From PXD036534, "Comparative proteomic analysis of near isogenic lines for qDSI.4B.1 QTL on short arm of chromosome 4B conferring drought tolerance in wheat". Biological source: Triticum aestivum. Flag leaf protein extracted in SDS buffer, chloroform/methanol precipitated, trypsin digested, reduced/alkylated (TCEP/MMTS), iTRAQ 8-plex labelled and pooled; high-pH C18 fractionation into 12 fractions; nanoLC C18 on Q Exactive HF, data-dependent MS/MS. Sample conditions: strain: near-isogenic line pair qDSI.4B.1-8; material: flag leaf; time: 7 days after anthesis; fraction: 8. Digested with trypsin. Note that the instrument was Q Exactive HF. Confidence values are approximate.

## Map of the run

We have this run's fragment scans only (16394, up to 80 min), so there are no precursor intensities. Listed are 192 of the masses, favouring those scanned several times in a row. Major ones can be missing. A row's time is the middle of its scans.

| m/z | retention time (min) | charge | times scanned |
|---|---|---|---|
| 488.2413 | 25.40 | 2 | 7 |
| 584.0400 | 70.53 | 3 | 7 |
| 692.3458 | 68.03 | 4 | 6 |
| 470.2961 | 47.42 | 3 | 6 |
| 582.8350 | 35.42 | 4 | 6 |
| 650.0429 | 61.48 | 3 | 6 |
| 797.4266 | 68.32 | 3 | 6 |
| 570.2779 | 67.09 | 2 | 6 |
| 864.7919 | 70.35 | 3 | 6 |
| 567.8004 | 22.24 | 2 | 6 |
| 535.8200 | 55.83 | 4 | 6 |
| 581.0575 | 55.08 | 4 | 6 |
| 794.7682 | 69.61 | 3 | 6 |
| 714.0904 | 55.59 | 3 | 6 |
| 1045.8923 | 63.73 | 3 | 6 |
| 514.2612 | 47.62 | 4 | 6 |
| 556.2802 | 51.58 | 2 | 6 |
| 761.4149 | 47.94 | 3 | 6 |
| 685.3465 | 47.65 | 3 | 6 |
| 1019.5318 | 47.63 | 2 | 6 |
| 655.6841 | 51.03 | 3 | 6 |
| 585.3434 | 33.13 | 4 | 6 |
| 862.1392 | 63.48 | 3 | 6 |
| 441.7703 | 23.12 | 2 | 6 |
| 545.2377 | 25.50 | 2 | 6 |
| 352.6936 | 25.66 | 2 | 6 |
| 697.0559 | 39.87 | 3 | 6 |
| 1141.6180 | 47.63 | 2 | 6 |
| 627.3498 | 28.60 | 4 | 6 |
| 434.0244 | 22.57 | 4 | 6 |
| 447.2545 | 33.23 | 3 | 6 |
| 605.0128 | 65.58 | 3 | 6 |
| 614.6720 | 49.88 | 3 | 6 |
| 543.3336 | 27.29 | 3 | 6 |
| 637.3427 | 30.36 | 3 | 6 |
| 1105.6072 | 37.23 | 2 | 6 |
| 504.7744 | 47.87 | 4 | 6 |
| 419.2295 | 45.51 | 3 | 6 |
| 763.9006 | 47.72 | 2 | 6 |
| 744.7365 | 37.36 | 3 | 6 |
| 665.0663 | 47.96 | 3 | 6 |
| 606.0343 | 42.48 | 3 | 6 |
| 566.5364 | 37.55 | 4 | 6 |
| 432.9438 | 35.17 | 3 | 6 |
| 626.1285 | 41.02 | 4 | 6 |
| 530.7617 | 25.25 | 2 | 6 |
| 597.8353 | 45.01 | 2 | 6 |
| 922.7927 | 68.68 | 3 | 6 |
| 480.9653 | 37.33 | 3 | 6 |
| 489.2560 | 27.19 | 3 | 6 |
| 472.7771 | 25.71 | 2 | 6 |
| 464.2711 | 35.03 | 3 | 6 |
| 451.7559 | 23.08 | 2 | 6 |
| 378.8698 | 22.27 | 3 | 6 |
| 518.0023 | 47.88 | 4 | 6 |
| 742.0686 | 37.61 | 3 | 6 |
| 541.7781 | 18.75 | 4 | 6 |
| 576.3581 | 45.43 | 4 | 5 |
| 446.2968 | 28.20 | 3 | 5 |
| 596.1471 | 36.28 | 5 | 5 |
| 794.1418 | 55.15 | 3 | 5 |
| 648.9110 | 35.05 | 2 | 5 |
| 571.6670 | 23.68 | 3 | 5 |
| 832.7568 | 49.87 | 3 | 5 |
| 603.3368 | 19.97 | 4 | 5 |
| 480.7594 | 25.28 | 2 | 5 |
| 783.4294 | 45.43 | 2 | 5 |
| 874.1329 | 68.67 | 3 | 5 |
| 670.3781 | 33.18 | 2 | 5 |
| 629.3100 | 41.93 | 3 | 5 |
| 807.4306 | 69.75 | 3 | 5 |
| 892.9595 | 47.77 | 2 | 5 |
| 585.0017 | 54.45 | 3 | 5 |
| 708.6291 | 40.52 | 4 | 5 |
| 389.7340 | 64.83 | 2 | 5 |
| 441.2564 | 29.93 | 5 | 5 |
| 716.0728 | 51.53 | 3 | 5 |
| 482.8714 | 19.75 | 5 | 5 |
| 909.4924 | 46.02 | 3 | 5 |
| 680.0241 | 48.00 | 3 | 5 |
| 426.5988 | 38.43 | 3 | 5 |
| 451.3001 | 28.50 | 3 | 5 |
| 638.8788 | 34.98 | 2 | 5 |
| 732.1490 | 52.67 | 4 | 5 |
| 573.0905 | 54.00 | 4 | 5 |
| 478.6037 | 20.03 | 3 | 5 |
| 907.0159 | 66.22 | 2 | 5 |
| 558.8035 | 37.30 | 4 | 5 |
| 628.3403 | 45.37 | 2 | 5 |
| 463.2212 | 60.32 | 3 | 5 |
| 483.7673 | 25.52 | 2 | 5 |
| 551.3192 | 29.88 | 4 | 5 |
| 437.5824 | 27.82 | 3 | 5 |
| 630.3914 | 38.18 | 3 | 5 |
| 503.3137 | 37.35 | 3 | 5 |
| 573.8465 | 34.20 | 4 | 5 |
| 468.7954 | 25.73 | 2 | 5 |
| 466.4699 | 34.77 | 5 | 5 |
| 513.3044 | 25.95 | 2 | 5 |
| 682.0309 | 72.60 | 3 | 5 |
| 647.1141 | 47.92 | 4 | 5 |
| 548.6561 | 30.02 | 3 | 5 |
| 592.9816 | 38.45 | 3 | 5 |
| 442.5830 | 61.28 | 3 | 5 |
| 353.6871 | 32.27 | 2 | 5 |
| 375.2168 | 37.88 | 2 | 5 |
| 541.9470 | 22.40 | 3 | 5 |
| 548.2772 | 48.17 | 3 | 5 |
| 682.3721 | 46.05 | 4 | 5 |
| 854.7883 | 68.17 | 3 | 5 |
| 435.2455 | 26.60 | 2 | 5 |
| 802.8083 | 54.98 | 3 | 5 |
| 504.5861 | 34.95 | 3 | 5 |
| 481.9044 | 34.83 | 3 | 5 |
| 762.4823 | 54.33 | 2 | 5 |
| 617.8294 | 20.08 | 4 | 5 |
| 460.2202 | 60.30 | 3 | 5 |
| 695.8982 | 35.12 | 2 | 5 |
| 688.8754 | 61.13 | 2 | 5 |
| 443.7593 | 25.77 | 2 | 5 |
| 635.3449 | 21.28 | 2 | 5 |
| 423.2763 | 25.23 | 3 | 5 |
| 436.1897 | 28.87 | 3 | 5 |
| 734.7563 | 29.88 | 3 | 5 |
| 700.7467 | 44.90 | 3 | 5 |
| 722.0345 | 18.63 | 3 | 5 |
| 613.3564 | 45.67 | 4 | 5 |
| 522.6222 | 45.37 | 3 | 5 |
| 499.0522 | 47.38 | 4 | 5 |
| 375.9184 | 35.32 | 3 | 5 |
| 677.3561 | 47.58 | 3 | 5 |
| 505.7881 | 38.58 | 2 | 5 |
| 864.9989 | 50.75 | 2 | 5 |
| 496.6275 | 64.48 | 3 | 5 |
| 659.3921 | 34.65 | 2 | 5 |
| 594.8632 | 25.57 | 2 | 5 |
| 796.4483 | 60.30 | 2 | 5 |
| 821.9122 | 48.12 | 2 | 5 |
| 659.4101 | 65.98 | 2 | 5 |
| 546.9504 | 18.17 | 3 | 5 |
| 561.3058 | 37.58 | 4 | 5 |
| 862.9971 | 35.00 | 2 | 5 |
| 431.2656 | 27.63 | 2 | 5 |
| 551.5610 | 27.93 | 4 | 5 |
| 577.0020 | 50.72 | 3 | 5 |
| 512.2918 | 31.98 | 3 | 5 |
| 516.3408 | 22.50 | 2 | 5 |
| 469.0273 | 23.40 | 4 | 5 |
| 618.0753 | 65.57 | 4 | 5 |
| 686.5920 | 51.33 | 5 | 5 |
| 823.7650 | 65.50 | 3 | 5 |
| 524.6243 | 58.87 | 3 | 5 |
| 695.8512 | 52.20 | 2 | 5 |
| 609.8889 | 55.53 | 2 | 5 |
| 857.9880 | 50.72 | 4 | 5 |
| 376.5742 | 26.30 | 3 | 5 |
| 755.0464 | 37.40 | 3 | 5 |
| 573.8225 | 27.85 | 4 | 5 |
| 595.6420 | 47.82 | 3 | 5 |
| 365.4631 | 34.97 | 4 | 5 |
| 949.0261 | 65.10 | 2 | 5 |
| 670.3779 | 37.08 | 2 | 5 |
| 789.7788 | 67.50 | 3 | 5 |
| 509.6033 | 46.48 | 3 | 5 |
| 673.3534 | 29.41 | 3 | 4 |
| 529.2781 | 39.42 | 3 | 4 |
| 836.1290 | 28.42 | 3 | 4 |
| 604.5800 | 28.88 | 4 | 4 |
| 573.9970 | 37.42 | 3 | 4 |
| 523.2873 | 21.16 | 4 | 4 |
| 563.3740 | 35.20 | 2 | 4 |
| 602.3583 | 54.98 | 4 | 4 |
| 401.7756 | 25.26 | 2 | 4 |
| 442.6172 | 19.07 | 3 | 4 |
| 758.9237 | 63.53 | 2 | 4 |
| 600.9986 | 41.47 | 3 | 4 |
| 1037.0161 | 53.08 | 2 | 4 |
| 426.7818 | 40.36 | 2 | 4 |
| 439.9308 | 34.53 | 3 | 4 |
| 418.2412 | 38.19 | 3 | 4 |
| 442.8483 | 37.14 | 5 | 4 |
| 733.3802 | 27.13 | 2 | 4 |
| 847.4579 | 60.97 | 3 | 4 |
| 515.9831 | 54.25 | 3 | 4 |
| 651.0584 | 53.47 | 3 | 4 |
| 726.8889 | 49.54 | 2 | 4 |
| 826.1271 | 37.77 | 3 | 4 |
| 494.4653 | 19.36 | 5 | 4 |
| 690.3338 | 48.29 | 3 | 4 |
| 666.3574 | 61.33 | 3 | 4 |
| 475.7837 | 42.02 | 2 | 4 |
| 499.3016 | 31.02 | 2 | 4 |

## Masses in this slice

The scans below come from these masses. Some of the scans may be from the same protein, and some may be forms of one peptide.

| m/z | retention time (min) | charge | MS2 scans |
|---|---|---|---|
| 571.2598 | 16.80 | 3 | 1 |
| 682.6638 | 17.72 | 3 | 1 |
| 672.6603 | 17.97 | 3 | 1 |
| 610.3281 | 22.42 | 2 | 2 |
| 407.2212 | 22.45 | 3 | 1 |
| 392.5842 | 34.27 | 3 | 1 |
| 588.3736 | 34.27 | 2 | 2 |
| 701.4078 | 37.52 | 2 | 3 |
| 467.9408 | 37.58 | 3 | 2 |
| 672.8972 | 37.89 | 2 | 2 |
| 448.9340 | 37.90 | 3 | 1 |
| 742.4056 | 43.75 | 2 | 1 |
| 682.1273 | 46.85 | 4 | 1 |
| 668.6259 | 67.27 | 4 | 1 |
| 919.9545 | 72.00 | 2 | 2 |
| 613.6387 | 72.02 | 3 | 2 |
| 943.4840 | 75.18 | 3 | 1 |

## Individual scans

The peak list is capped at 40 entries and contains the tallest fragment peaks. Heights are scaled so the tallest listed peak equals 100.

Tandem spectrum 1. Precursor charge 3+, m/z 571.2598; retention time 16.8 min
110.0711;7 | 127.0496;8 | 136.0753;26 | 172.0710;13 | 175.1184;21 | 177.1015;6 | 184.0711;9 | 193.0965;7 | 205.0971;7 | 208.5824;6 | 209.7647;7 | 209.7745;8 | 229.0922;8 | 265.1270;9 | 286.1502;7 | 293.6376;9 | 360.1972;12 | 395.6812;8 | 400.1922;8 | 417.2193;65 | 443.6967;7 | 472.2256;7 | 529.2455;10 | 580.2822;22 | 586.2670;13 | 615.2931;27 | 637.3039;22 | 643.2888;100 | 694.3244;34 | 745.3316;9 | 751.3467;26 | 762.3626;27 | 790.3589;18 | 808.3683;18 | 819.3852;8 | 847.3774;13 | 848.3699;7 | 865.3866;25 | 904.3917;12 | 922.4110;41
First choice: RSGGGGGGGFGGGGGGYGGQR
Confidence in the match: high
Other candidates: none found
Assigned peaks: 136.0753 = Y immonium | 172.0710 = internal-GGG | 175.1184 = y1 | 177.1015 = internal-GF-28 | 205.0971 = internal-GF | 229.0922 = internal-GGGG | 265.1270 = b7^2 | 286.1502 = y2-17 | 293.6376 = b8^2 | 360.1972 = y3 | 395.6812 = b10^2 | 400.1922 = y4-17 | 417.2193 = y4 | 443.6967 = b12-18^2 | 472.2256 = b6 | 529.2455 = b7 | 580.2822 = y5 | 586.2670 = b8 | 615.2931 = a9 | 637.3039 = y6 | 643.2888 = b9 | 694.3244 = y7 | 751.3467 = y8 | 762.3626 = a10 | 790.3589 = b10 | 808.3683 = y9 | 819.3852 = a11 | 847.3774 = b11 | 848.3699 = y10-17 | 865.3866 = y10 | 904.3917 = b12 | 922.4110 = y11

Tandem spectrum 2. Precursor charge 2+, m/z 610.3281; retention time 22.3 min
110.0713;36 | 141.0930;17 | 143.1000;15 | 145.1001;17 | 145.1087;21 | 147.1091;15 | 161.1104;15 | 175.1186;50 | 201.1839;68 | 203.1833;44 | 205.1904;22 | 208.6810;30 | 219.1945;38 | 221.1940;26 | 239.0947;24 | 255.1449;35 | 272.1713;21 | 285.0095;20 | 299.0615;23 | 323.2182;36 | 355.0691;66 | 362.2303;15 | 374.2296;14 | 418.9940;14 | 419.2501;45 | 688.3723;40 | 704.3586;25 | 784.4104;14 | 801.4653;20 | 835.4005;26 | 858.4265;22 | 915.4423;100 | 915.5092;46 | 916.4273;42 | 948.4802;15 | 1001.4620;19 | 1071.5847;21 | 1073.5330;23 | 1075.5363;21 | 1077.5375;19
First choice: [iTRAQ8plex]-GGGGGGGMLPR
Confidence in the match: high
Other candidates: none found
Assigned peaks: 175.1186 = y1 | 255.1449 = y2-17 | 272.1713 = y2 | 362.2303 = b1 | 419.2501 = b2 | 704.3586 = b7 | 835.4005 = b8 | 858.4265 = y10 | 948.4802 = b9

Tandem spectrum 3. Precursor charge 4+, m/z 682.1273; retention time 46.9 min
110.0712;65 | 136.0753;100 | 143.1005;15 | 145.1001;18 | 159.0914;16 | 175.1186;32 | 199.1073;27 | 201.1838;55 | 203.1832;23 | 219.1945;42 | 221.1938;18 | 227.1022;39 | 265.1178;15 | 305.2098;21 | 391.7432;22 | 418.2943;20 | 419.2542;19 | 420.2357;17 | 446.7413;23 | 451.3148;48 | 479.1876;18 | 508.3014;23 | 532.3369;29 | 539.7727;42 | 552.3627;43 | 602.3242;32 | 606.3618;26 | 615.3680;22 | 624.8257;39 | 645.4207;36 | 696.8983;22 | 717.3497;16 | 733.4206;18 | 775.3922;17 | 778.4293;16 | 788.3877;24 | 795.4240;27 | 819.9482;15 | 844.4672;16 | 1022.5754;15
First choice: [iTRAQ8plex]-RSQTDADLGIVEVDK[iTRAQ8plex]GWAR isolated at M+1
Confidence in the match: medium
Other candidates: none found
Assigned peaks: 159.0914 = W immonium | 175.1186 = y1 | 305.2098 = cleaved tag | 446.7413 = b5^2 | 539.7727 = b7^2 | 624.8257 = b9^2 | 795.4240 = b12^2

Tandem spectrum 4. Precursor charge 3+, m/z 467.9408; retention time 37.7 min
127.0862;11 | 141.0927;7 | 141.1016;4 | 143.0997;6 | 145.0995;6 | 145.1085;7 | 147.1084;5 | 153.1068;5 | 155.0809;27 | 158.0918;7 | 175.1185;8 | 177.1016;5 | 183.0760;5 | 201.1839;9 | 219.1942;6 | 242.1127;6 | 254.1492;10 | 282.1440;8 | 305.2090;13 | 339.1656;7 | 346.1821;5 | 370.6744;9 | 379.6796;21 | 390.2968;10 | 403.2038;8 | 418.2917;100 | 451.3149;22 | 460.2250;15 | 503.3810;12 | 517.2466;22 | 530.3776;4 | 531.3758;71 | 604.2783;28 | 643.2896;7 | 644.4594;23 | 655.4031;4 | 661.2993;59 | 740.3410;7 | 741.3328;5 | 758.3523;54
First choice: [iTRAQ8plex]-LILPGSGGGGGGR
Confidence in the match: high
Other candidates: none found
Assigned peaks: 127.0862 = internal-PG-28 | 155.0809 = internal-PG | 158.0918 = y1-17 | 175.1185 = y1 | 242.1127 = internal-PGS | 305.2090 = cleaved tag | 346.1821 = y4 | 370.6744 = y10-18^2 | 379.6796 = y10^2 | 390.2968 = a1 | 403.2038 = y5 | 418.2917 = b1 | 460.2250 = y6 | 503.3810 = a2 | 517.2466 = y7 | 531.3758 = b2 | 604.2783 = y8 | 643.2896 = y9-18 | 644.4594 = b3 | 661.2993 = y9 | 740.3410 = y10-18 | 741.3328 = y10-17 | 758.3523 = y10

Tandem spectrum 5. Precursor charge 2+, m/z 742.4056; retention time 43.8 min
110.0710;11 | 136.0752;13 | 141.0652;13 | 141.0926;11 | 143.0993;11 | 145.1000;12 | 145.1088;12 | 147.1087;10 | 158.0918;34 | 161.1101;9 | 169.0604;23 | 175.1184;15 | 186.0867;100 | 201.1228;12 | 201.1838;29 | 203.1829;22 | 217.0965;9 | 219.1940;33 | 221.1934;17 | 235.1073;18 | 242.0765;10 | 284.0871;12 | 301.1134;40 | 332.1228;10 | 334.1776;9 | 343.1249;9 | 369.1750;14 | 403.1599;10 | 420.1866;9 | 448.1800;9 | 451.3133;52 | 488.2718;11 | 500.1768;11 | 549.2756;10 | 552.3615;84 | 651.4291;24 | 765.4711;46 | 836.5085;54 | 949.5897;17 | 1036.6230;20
First choice: NADFSLANVTK[iTRAQ8plex]
Confidence in the match: high
Other candidates: none found
Assigned peaks: 158.0918 = a2 | 169.0604 = b2-17 | 186.0867 = b2 | 201.1228 = internal-SL | 217.0965 = internal-FS-18 | 235.1073 = internal-FS | 284.0871 = b3-17 | 301.1134 = b3 | 420.1866 = a4 | 448.1800 = b4 | 451.3133 = y1 | 552.3615 = y2 | 651.4291 = y3 | 765.4711 = y4 | 836.5085 = y5 | 949.5897 = y6 | 1036.6230 = y7

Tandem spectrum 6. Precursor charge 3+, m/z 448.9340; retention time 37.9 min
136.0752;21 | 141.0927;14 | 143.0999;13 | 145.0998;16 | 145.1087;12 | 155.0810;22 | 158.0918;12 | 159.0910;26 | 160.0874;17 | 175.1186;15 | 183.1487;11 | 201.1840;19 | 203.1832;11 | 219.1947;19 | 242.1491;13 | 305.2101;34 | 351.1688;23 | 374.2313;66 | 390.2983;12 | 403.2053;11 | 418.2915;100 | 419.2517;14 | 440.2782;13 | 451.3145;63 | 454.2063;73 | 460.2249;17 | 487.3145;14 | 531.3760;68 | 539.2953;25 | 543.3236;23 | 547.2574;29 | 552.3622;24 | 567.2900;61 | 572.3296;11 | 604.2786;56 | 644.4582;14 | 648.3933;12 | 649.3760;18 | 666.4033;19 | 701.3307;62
First choice: [iTRAQ8plex]-LILPGSGGGGGR
Confidence in the match: high
Other candidates: none found
Assigned peaks: 158.0918 = y1-17 | 175.1186 = y1 | 305.2101 = cleaved tag | 351.1688 = y9^2 | 390.2983 = a1 | 403.2053 = y5 | 418.2915 = b1 | 460.2249 = y6 | 531.3760 = b2 | 547.2574 = y7 | 604.2786 = y8 | 644.4582 = b3 | 701.3307 = y9

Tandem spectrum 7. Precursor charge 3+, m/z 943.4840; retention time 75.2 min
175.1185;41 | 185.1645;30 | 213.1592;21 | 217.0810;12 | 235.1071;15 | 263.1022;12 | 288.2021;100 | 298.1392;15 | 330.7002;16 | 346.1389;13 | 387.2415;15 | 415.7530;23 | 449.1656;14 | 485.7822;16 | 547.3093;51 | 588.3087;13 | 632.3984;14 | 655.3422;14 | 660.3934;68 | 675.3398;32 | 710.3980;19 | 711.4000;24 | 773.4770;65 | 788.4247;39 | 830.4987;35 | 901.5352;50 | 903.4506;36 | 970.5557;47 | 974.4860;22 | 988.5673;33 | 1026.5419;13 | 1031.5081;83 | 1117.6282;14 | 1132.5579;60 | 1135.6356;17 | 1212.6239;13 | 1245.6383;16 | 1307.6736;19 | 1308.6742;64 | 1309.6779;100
First choice: [iTRAQ8plex]-GANLLGASFFDADLTGADLSNADLR
Confidence in the match: high
Other candidates: none found
Assigned peaks: 175.1185 = y1 | 235.1071 = internal-SF | 263.1022 = internal-FD | 288.2021 = y2 | 449.1656 = internal-FDAD | 547.3093 = b3 | 588.3087 = y5 | 632.3984 = a4 | 660.3934 = b4 | 675.3398 = y6 | 773.4770 = b5 | 788.4247 = y7 | 830.4987 = b6 | 901.5352 = b7 | 903.4506 = y8 | 970.5557 = b8-18 | 974.4860 = y9 | 988.5673 = b8 | 1031.5081 = y10 | 1117.6282 = b9-18 | 1132.5579 = y11 | 1135.6356 = b9 | 1245.6383 = y12

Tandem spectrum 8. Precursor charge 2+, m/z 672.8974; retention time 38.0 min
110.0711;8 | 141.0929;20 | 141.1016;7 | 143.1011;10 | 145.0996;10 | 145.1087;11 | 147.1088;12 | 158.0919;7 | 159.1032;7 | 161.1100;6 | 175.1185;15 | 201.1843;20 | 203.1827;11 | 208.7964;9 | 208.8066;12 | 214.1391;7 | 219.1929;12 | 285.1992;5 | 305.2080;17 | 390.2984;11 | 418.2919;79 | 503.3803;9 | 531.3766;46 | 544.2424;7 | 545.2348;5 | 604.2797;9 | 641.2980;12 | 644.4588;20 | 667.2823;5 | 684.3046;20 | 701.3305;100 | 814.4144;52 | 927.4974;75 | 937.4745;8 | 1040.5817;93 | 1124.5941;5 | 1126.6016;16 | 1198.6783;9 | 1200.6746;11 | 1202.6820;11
Same neutral mass as scan 6, at another charge and at about the same time. Recurring here: that scan's b1, b2, b3, y1, y8 and y9.
First choice: [iTRAQ8plex]-LILPGSGGGGGR
Confidence in the match: fairly high
Other candidates: none found
Assigned peaks: 158.0919 = y1-17 | 175.1185 = y1 | 390.2984 = a1 | 418.2919 = b1 | 503.3803 = a2 | 531.3766 = b2 | 604.2797 = y8 | 644.4588 = b3 | 684.3046 = y9-17 | 701.3305 = y9 | 814.4144 = y10 | 927.4974 = y11

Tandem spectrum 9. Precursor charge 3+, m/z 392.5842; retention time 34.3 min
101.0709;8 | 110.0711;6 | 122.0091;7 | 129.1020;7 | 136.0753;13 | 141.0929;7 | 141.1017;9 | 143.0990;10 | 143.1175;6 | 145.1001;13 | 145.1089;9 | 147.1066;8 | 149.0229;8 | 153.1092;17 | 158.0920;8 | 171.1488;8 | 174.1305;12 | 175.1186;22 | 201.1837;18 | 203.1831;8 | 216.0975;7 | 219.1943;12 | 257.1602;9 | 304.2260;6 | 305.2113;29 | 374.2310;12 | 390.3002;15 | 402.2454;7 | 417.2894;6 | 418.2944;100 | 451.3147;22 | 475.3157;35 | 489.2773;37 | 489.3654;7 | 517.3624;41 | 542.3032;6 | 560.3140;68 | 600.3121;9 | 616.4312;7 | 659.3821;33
First choice: [iTRAQ8plex]-LVVASQVR
Confidence in the match: high
Other candidates: none found
Assigned peaks: 101.0709 = Q immonium | 158.0920 = y1-17 | 175.1186 = y1 | 216.0975 = internal-SQ | 257.1602 = y2-17 | 305.2113 = cleaved tag | 390.3002 = a1 | 402.2454 = y3 | 418.2944 = b1 | 489.2773 = y4 | 489.3654 = a2 | 517.3624 = b2 | 542.3032 = y5-18 | 560.3140 = y5 | 616.4312 = b3 | 659.3821 = y6

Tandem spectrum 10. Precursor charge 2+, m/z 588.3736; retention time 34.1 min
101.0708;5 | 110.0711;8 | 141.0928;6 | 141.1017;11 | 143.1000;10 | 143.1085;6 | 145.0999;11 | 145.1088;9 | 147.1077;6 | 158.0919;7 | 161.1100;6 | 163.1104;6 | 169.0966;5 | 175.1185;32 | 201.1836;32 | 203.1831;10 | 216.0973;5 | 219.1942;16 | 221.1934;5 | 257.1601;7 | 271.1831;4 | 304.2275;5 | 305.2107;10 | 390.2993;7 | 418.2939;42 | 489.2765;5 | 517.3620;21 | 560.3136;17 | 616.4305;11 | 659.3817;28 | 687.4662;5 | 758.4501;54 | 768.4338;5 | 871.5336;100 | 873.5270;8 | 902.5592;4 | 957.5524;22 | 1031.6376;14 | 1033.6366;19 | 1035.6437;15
Same neutral mass as scan 9, at another charge and at about the same time. Shared peaks include that scan's b1, b2, b3, y1, y4, y5 and y6.
First choice: [iTRAQ8plex]-LVVASQVR
Confidence in the match: high
Other candidates: none found
Assigned peaks: 101.0708 = Q immonium | 158.0919 = y1-17 | 175.1185 = y1 | 216.0973 = internal-SQ | 257.1601 = y2-17 | 305.2107 = cleaved tag | 390.2993 = a1 | 418.2939 = b1 | 489.2765 = y4 | 517.3620 = b2 | 560.3136 = y5 | 616.4305 = b3 | 659.3817 = y6 | 687.4662 = b4 | 758.4501 = y7 | 902.5592 = b6

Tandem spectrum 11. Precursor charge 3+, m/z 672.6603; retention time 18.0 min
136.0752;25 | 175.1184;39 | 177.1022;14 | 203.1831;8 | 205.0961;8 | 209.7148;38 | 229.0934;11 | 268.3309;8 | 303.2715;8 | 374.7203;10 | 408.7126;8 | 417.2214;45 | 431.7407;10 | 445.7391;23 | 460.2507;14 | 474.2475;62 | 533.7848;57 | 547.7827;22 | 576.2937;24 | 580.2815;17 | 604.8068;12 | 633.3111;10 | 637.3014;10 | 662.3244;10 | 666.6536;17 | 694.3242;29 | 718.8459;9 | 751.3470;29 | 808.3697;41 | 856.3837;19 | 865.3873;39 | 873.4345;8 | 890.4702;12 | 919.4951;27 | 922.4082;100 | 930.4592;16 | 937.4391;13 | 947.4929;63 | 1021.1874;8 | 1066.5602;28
Against scan 1, the neutral mass is about 304.20 Da heavier. Recurring here: that scan's y4, y5, y6, y7, y8, y9, y10 and y11. Moved by the same mass, divided by the ion's charge: scan 1's b8 to 890.4702, b8^2 to 445.7391, b9 to 947.4929, b10^2 to 547.7827.
First choice: [iTRAQ8plex]-RSGGGGGGGFGGGGGGYGGQR
Confidence in the match: high
Other candidates: none found
Assigned peaks: 136.0752 = Y immonium | 175.1184 = y1 | 177.1022 = internal-GF-28 | 205.0961 = internal-GF | 229.0934 = internal-GGGG | 408.7126 = b7-17^2 | 417.2214 = y4 | 445.7391 = b8^2 | 474.2475 = b9^2 | 547.7827 = b10^2 | 576.2937 = b11^2 | 580.2815 = y5 | 604.8068 = b12^2 | 633.3111 = b13^2 | 637.3014 = y6 | 666.6536 = p-18^3 | 694.3242 = y7 | 718.8459 = b16^2 | 751.3470 = y8 | 808.3697 = y9 | 865.3873 = y10 | 890.4702 = b8 | 919.4951 = a9 | 922.4082 = y11 | 930.4592 = b9-17 | 947.4929 = b9

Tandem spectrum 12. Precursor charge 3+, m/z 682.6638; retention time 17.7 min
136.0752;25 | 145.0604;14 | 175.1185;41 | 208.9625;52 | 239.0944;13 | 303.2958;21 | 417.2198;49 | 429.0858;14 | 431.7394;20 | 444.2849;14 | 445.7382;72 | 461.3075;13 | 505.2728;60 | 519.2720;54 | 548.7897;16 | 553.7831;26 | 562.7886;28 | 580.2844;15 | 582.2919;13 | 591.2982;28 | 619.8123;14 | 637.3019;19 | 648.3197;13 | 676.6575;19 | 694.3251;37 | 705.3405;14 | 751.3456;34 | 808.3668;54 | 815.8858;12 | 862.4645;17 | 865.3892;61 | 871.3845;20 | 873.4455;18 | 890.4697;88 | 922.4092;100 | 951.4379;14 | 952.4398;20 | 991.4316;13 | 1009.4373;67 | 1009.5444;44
First choice: [iTRAQ8plex]-RSGGGGGGFSGGGGGGYGGQR
Confidence in the match: high
Other candidates: none found
Assigned peaks: 136.0752 = Y immonium | 145.0604 = internal-SG | 175.1185 = y1 | 417.2198 = y4 | 445.7382 = b8^2 | 461.3075 = b1 | 519.2720 = b9^2 | 553.7831 = b10-18^2 | 562.7886 = b10^2 | 580.2844 = y5 | 582.2919 = b11-18^2 | 591.2982 = b11^2 | 619.8123 = b12^2 | 637.3019 = y6 | 648.3197 = b13^2 | 676.6575 = p-18^3 | 694.3251 = y7 | 705.3405 = b15^2 | 751.3456 = y8 | 808.3668 = y9 | 865.3892 = y10 | 873.4455 = b8-17 | 890.4697 = b8 | 922.4092 = y11 | 991.4316 = y12-18 | 1009.4373 = y12

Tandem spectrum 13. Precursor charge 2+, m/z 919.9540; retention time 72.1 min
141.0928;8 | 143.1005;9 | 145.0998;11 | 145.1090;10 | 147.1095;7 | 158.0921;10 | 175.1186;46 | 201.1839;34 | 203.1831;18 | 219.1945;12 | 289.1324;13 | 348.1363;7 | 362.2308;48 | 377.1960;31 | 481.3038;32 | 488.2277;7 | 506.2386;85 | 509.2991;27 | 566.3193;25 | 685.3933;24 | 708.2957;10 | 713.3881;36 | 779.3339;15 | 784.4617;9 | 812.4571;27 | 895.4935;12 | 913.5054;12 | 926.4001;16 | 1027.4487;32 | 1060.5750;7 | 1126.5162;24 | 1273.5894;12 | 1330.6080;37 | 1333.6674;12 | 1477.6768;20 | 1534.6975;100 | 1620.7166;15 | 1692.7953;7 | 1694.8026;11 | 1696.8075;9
First choice: [iTRAQ8plex]-GFGFVTFASDEAMR
Confidence in the match: high
Other candidates: none found
Assigned peaks: 158.0921 = y1-17 | 175.1186 = y1 | 289.1324 = y2-17 | 362.2308 = b1 | 377.1960 = y3 | 481.3038 = a2 | 488.2277 = y4-18 | 506.2386 = y4 | 509.2991 = b2 | 566.3193 = b3 | 685.3933 = a4 | 708.2957 = y6 | 713.3881 = b4 | 779.3339 = y7 | 784.4617 = a5 | 812.4571 = b5 | 895.4935 = b6-18 | 913.5054 = b6 | 926.4001 = y8 | 1027.4487 = y9 | 1060.5750 = b7 | 1126.5162 = y10 | 1273.5894 = y11 | 1330.6080 = y12 | 1333.6674 = b10 | 1477.6768 = y13

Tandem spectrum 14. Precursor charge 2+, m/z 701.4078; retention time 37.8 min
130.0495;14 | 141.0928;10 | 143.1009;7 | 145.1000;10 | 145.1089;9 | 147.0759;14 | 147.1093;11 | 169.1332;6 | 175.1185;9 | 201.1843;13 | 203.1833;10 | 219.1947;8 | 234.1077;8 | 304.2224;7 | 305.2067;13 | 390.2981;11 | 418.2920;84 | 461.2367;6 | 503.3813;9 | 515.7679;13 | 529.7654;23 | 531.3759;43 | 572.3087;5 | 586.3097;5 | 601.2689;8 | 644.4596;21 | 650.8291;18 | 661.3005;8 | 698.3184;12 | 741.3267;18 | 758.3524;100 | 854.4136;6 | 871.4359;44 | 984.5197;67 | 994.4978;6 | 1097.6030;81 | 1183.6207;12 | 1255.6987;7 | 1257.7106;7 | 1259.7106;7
The same neutral mass as scan 4, in a different charge state and at about the same time. Shared peaks include that scan's b1, b2, b3, y1, y9 and y10.
First choice: [iTRAQ8plex]-LILPGSGGGGGGR
Confidence in the match: fairly high
Other candidates: none found
Assigned peaks: 175.1185 = y1 | 390.2981 = a1 | 418.2920 = b1 | 503.3813 = a2 | 531.3759 = b2 | 644.4596 = b3 | 661.3005 = y9 | 741.3267 = y10-17 | 758.3524 = y10 | 854.4136 = y11-17 | 871.4359 = y11 | 984.5197 = y12

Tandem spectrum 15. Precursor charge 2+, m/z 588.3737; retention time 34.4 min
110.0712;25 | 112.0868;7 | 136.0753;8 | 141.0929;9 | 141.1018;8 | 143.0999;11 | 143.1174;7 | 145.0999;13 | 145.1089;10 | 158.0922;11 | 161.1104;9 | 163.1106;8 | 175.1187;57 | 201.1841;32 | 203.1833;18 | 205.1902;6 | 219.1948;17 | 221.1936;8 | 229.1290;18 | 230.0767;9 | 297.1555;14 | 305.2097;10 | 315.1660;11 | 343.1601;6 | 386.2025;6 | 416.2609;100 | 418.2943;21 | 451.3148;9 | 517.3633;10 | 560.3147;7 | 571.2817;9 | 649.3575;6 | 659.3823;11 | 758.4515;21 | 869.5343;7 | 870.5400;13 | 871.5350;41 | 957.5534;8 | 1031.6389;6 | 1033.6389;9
The same precursor as scan 10 and at about the same time. Shared peaks include scan 10's b1, b2, y1, y5, y6 and y7.
First choice: [iTRAQ8plex]-LVVASQVR
Confidence in the match: high
Other candidates: none found
Assigned peaks: 112.0868 = R-17 immonium | 158.0922 = y1-17 | 175.1187 = y1 | 297.1555 = internal-SQV-18 | 305.2097 = cleaved tag | 315.1660 = internal-SQV | 386.2025 = internal-VASQ | 418.2943 = b1 | 517.3633 = b2 | 560.3147 = y5 | 659.3823 = y6 | 758.4515 = y7

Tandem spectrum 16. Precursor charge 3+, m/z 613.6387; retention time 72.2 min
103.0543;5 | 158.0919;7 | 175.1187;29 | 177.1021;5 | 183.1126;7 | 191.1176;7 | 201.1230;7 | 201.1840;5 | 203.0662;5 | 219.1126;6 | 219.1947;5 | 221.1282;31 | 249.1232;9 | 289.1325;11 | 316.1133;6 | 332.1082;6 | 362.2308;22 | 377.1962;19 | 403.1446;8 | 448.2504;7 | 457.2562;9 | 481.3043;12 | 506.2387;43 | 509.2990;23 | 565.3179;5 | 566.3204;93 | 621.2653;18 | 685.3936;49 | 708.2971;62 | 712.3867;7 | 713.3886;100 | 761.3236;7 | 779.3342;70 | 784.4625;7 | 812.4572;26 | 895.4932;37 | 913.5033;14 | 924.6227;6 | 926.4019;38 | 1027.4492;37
Same neutral mass as scan 13, at another charge and at about the same time. Shared peaks include scan 13's b6, y1, y3, y4, y6, y7, y8 and y9.
First choice: [iTRAQ8plex]-GFGFVTFASDEAMR
Confidence in the match: high
Other candidates: none found
Assigned peaks: 158.0919 = y1-17 | 175.1187 = y1 | 183.1126 = internal-VT-18 | 191.1176 = internal-FA-28 | 201.1230 = internal-VT | 203.0662 = internal-SD | 219.1126 = internal-FA | 221.1282 = internal-TF-28 | 249.1232 = internal-TF | 289.1325 = y2-17 | 316.1133 = internal-DEA | 332.1082 = internal-SDE | 362.2308 = b1 | 377.1962 = y3 | 403.1446 = internal-ASDE | 481.3043 = a2 | 506.2387 = y4 | 509.2990 = b2 | 566.3204 = b3 | 621.2653 = y5 | 685.3936 = a4 | 708.2971 = y6 | 713.3886 = b4 | 761.3236 = y7-18 | 779.3342 = y7 | 784.4625 = a5 | 812.4572 = b5 | 895.4932 = b6-18 | 913.5033 = b6 | 926.4019 = y8 | 1027.4492 = y9

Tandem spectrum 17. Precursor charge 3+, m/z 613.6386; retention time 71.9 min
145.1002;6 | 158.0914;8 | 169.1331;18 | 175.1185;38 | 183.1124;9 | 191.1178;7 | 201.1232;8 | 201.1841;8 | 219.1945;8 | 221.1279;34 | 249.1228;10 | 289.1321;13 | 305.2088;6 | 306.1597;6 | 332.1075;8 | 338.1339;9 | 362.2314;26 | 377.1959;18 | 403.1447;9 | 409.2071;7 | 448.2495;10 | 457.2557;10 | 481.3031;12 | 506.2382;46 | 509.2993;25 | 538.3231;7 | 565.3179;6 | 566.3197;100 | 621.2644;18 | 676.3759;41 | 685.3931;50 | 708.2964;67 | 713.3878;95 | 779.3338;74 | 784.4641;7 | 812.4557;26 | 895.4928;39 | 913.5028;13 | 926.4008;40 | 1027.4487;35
The same precursor as scan 16 and at about the same time. Shared peaks include that scan's y1, y3, y4, y5, y6, y7, y8 and y9.
First choice: [iTRAQ8plex]-GFGFVTFASDEAMR
Confidence in the match: high
Other candidates: none found
Assigned peaks: 158.0914 = y1-17 | 175.1185 = y1 | 183.1124 = internal-VT-18 | 201.1232 = internal-VT | 221.1279 = internal-TF-28 | 249.1228 = internal-TF | 289.1321 = y2-17 | 306.1597 = y2 | 332.1075 = internal-SDE | 362.2314 = b1 | 377.1959 = y3 | 403.1447 = internal-ASDE | 481.3031 = a2 | 506.2382 = y4 | 509.2993 = b2 | 538.3231 = a3 | 566.3197 = b3 | 621.2644 = y5 | 685.3931 = a4 | 708.2964 = y6 | 713.3878 = b4 | 779.3338 = y7 | 784.4641 = a5 | 812.4557 = b5 | 895.4928 = b6-18 | 913.5028 = b6 | 926.4008 = y8 | 1027.4487 = y9

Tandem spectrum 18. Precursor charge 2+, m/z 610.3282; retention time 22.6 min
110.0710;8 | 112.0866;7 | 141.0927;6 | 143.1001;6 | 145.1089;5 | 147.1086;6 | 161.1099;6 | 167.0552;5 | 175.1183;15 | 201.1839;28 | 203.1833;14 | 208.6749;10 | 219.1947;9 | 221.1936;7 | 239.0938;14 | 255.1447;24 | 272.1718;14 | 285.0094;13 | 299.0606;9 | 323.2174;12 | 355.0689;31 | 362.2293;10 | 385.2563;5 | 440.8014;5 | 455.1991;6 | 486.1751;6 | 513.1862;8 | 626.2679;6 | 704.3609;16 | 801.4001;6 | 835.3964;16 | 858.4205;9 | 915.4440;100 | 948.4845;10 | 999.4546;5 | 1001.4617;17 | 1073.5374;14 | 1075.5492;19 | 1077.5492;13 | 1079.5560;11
The same precursor as scan 2 and at about the same time. Shared peaks include scan 2's b1, b7, b8, b9, y1, y2 and y10.
First choice: [iTRAQ8plex]-GGGGGGGMLPR
Confidence in the match: high
Other candidates: none found
Assigned peaks: 112.0866 = R-17 immonium | 175.1183 = y1 | 255.1447 = y2-17 | 272.1718 = y2 | 362.2293 = b1 | 385.2563 = y3 | 704.3609 = b7 | 801.4001 = y9 | 835.3964 = b8 | 858.4205 = y10 | 948.4845 = b9

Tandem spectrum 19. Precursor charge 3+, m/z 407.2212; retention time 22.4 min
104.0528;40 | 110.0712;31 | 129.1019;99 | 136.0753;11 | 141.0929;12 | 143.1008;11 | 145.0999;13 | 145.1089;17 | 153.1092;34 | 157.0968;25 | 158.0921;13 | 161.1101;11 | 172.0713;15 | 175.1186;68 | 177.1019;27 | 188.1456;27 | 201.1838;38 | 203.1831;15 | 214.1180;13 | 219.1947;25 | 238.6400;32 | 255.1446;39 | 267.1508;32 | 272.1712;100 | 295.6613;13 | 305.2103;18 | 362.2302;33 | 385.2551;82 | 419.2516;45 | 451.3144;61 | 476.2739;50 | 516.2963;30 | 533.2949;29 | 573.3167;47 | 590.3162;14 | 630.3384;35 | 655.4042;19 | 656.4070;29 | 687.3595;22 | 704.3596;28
The same neutral mass as scan 18, at another charge and at about the same time. Recurring here: that scan's b1, b7, y1, y2 and y3.
First choice: [iTRAQ8plex]-GGGGGGGMLPR
Confidence in the match: high
Other candidates: none found
Assigned peaks: 104.0528 = M immonium | 158.0921 = y1-17 | 172.0713 = internal-GGG | 175.1186 = y1 | 255.1446 = y2-17 | 272.1712 = y2 | 305.2103 = cleaved tag | 362.2302 = b1 | 385.2551 = y3 | 419.2516 = b2 | 476.2739 = b3 | 516.2963 = y4 | 533.2949 = b4 | 573.3167 = y5 | 590.3162 = b5 | 630.3384 = y6 | 687.3595 = y7 | 704.3596 = b7

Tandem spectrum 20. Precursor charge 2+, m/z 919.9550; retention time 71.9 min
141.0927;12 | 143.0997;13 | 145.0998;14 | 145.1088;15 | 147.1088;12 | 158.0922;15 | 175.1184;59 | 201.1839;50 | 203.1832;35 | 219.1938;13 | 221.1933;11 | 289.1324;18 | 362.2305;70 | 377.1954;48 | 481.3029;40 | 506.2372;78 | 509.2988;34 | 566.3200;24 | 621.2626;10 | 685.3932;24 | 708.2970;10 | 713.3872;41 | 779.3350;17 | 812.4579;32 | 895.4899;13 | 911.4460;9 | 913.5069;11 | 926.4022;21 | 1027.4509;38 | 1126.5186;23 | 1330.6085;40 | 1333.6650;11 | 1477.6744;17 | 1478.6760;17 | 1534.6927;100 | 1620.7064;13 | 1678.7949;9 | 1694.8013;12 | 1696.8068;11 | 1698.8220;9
The same neutral mass as scan 16, at another charge and at about the same time. Recurring here: scan 16's y1, y3, y4, y5, y6, y7, y8 and y9.
First choice: [iTRAQ8plex]-GFGFVTFASDEAMR
Confidence in the match: high
Other candidates: none found
Assigned peaks: 158.0922 = y1-17 | 175.1184 = y1 | 289.1324 = y2-17 | 362.2305 = b1 | 377.1954 = y3 | 481.3029 = a2 | 506.2372 = y4 | 509.2988 = b2 | 566.3200 = b3 | 621.2626 = y5 | 685.3932 = a4 | 708.2970 = y6 | 713.3872 = b4 | 779.3350 = y7 | 812.4579 = b5 | 895.4899 = b6-18 | 911.4460 = p-17^2 | 913.5069 = b6 | 926.4022 = y8 | 1027.4509 = y9 | 1126.5186 = y10 | 1330.6085 = y12 | 1333.6650 = b10 | 1477.6744 = y13 | 1478.6760 = y13 iso1

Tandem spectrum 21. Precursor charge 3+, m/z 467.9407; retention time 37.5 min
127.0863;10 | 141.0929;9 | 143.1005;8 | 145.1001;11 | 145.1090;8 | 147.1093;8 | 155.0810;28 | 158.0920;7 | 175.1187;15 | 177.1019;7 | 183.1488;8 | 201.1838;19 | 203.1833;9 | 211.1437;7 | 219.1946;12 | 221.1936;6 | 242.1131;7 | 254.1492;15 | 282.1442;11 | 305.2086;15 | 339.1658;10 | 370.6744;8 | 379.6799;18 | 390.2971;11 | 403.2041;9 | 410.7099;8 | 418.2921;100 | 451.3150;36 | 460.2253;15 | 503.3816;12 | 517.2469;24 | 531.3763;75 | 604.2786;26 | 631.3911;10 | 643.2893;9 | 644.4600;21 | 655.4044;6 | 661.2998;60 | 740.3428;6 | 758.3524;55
Same precursor as scan 4 and at about the same time. The peaks in common include scan 4's y1, y5, y6, y7, y8, y9, y10 and y10^2.
First choice: [iTRAQ8plex]-LILPGSGGGGGGR
Confidence in the match: high
Other candidates: none found
Assigned peaks: 127.0863 = internal-PG-28 | 155.0810 = internal-PG | 158.0920 = y1-17 | 175.1187 = y1 | 183.1488 = internal-LP-28 | 211.1437 = internal-LP | 242.1131 = internal-PGS | 370.6744 = y10-18^2 | 379.6799 = y10^2 | 390.2971 = a1 | 403.2041 = y5 | 418.2921 = b1 | 460.2253 = y6 | 503.3816 = a2 | 517.2469 = y7 | 531.3763 = b2 | 604.2786 = y8 | 643.2893 = y9-18 | 644.4600 = b3 | 661.2998 = y9 | 740.3428 = y10-18 | 758.3524 = y10

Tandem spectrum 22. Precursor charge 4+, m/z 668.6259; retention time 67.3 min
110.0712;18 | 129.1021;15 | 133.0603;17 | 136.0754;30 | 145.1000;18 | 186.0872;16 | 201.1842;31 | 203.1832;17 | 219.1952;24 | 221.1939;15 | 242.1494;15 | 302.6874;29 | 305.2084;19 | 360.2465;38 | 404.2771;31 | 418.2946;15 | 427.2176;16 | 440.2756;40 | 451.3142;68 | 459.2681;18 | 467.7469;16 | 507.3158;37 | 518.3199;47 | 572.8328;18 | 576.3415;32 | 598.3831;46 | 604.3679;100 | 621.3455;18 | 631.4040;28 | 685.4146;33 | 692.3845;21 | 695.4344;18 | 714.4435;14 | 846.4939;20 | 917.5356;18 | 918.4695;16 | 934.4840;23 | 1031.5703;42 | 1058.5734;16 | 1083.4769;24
First choice: [iTRAQ8plex]-VNLTNANLEGALVTGNTSFK[iTRAQ8plex]
Confidence in the match: high
Other candidates: none found
Assigned peaks: 242.1494 = internal-GAL | 305.2084 = cleaved tag | 404.2771 = b1 | 451.3142 = y1 | 518.3199 = b2 | 598.3831 = y2 | 631.4040 = b3 | 685.4146 = y3 | 714.4435 = b4-18 | 846.4939 = b5 | 917.5356 = b6 | 1031.5703 = b7 | 1058.5734 = y7

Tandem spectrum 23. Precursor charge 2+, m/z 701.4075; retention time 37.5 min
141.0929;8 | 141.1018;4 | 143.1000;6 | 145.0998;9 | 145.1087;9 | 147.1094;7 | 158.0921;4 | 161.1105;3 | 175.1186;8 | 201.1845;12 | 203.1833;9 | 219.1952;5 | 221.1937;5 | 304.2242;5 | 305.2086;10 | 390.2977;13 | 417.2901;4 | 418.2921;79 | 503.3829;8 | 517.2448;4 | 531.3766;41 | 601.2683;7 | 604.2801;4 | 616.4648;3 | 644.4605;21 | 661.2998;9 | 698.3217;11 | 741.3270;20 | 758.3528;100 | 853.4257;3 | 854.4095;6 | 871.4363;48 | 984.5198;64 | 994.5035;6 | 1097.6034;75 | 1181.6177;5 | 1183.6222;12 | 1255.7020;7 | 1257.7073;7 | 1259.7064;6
Same neutral mass as scan 4, at another charge and at about the same time. Recurring here: that scan's b1, b2, b3, y1, y7, y8, y9 and y10.
First choice: [iTRAQ8plex]-LILPGSGGGGGGR
Confidence in the match: high
Other candidates: none found
Assigned peaks: 158.0921 = y1-17 | 175.1186 = y1 | 390.2977 = a1 | 418.2921 = b1 | 503.3829 = a2 | 517.2448 = y7 | 531.3766 = b2 | 604.2801 = y8 | 616.4648 = a3 | 644.4605 = b3 | 661.2998 = y9 | 741.3270 = y10-17 | 758.3528 = y10 | 853.4257 = y11-18 | 854.4095 = y11-17 | 871.4363 = y11 | 984.5198 = y12

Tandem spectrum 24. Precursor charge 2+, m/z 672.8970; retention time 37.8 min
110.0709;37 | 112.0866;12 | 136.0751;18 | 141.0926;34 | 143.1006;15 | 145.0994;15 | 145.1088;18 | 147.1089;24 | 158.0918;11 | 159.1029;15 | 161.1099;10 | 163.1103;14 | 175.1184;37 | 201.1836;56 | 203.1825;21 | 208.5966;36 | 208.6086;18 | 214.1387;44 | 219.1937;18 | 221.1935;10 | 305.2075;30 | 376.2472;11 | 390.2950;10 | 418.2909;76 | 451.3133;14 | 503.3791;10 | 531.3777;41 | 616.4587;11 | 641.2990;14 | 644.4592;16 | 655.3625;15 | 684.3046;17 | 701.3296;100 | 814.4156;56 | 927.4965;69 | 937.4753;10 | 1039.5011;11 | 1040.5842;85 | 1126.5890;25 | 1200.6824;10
Same neutral mass as scan 6, at another charge and at about the same time. The peaks in common include scan 6's b1, b2, b3, y1 and y9.
First choice: [iTRAQ8plex]-LILPGSGGGGGR
Confidence in the match: fairly high
Other candidates: none found
Assigned peaks: 112.0866 = R-17 immonium | 158.0918 = y1-17 | 175.1184 = y1 | 418.2909 = b1 | 503.3791 = a2 | 531.3777 = b2 | 644.4592 = b3 | 684.3046 = y9-17 | 701.3296 = y9 | 814.4156 = y10 | 927.4965 = y11

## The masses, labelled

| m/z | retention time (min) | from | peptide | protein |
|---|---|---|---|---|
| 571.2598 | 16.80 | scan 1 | RSGGGGGGGFGGGGGGYGGQR | a variant or close relative of RRM domain-containing protein (A0A3B6JDJ0) |
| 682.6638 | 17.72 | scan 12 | [iTRAQ8plex]-RSGGGGGGFSGGGGGGYGGQR | a variant or close relative of RRM domain-containing protein (A0A3B6JDJ0) |
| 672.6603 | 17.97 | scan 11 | [iTRAQ8plex]-RSGGGGGGGFGGGGGGYGGQR | a variant or close relative of RRM domain-containing protein (A0A3B6JDJ0) |
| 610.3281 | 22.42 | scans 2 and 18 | [iTRAQ8plex]-GGGGGGGMLPR | Rubisco accumulation factor 1 C-terminal domain-containing protein (A0A3B5XYS0) |
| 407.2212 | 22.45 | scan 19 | [iTRAQ8plex]-GGGGGGGMLPR | Rubisco accumulation factor 1 C-terminal domain-containing protein (A0A3B5XYS0) |
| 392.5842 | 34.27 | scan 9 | [iTRAQ8plex]-LVVASQVR | Rubisco accumulation factor 1 C-terminal domain-containing protein (A0A3B5XYS0) |
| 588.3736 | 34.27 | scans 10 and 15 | [iTRAQ8plex]-LVVASQVR | Rubisco accumulation factor 1 C-terminal domain-containing protein (A0A3B5XYS0) |
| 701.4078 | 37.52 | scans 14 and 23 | [iTRAQ8plex]-LILPGSGGGGGGR | Rubisco accumulation factor 1 C-terminal domain-containing protein (A0A3B5XYS0) |
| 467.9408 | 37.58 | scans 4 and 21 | [iTRAQ8plex]-LILPGSGGGGGGR | Rubisco accumulation factor 1 C-terminal domain-containing protein (A0A3B5XYS0) |
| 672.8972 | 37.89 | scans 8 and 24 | [iTRAQ8plex]-LILPGSGGGGGR | a variant or close relative of Rubisco accumulation factor 1 C-terminal domain-containing protein (A0A3B5XYS0) |
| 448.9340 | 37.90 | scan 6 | [iTRAQ8plex]-LILPGSGGGGGR | a variant or close relative of Rubisco accumulation factor 1 C-terminal domain-containing protein (A0A3B5XYS0) |
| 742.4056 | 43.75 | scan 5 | NADFSLANVTK[iTRAQ8plex] | Uncharacterized protein (A0A3B6GQJ7) |
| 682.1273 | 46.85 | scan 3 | [iTRAQ8plex]-RSQTDADLGIVEVDK[iTRAQ8plex]GWAR isolated at M+1 (uncertain) | Rubisco accumulation factor 1 C-terminal domain-containing protein (A0A3B5XYS0), if the peptide is right |
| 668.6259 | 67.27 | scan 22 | [iTRAQ8plex]-VNLTNANLEGALVTGNTSFK[iTRAQ8plex] | Uncharacterized protein (A0A3B6GQJ7) |
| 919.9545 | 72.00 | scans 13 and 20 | [iTRAQ8plex]-GFGFVTFASDEAMR | RRM domain-containing protein (A0A3B6JDJ0) |
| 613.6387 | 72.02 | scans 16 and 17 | [iTRAQ8plex]-GFGFVTFASDEAMR | RRM domain-containing protein (A0A3B6JDJ0) |
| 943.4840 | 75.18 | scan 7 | [iTRAQ8plex]-GANLLGASFFDADLTGADLSNADLR | Uncharacterized protein (A0A3B6GQJ7) |

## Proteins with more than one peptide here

- Scans 1, 11, 12, 13, 16, 17 and 20: 3 peptides of RRM domain-containing protein (LOC123095660, A0A3B6JDJ0) or of its close relatives.
- Scans 2, 4, 6, 8, 9, 10, 14, 15, 18, 19, 21, 23 and 24: 4 peptides of Rubisco accumulation factor 1 C-terminal domain-containing protein (A0A3B5XYS0) or of its close relatives. Scan 3 may belong here too.
- Scans 5, 7 and 22: 3 peptides of Uncharacterized protein (LOC123077051, A0A3B6GQJ7). These scans cover residues 99-154 of its 198 residues.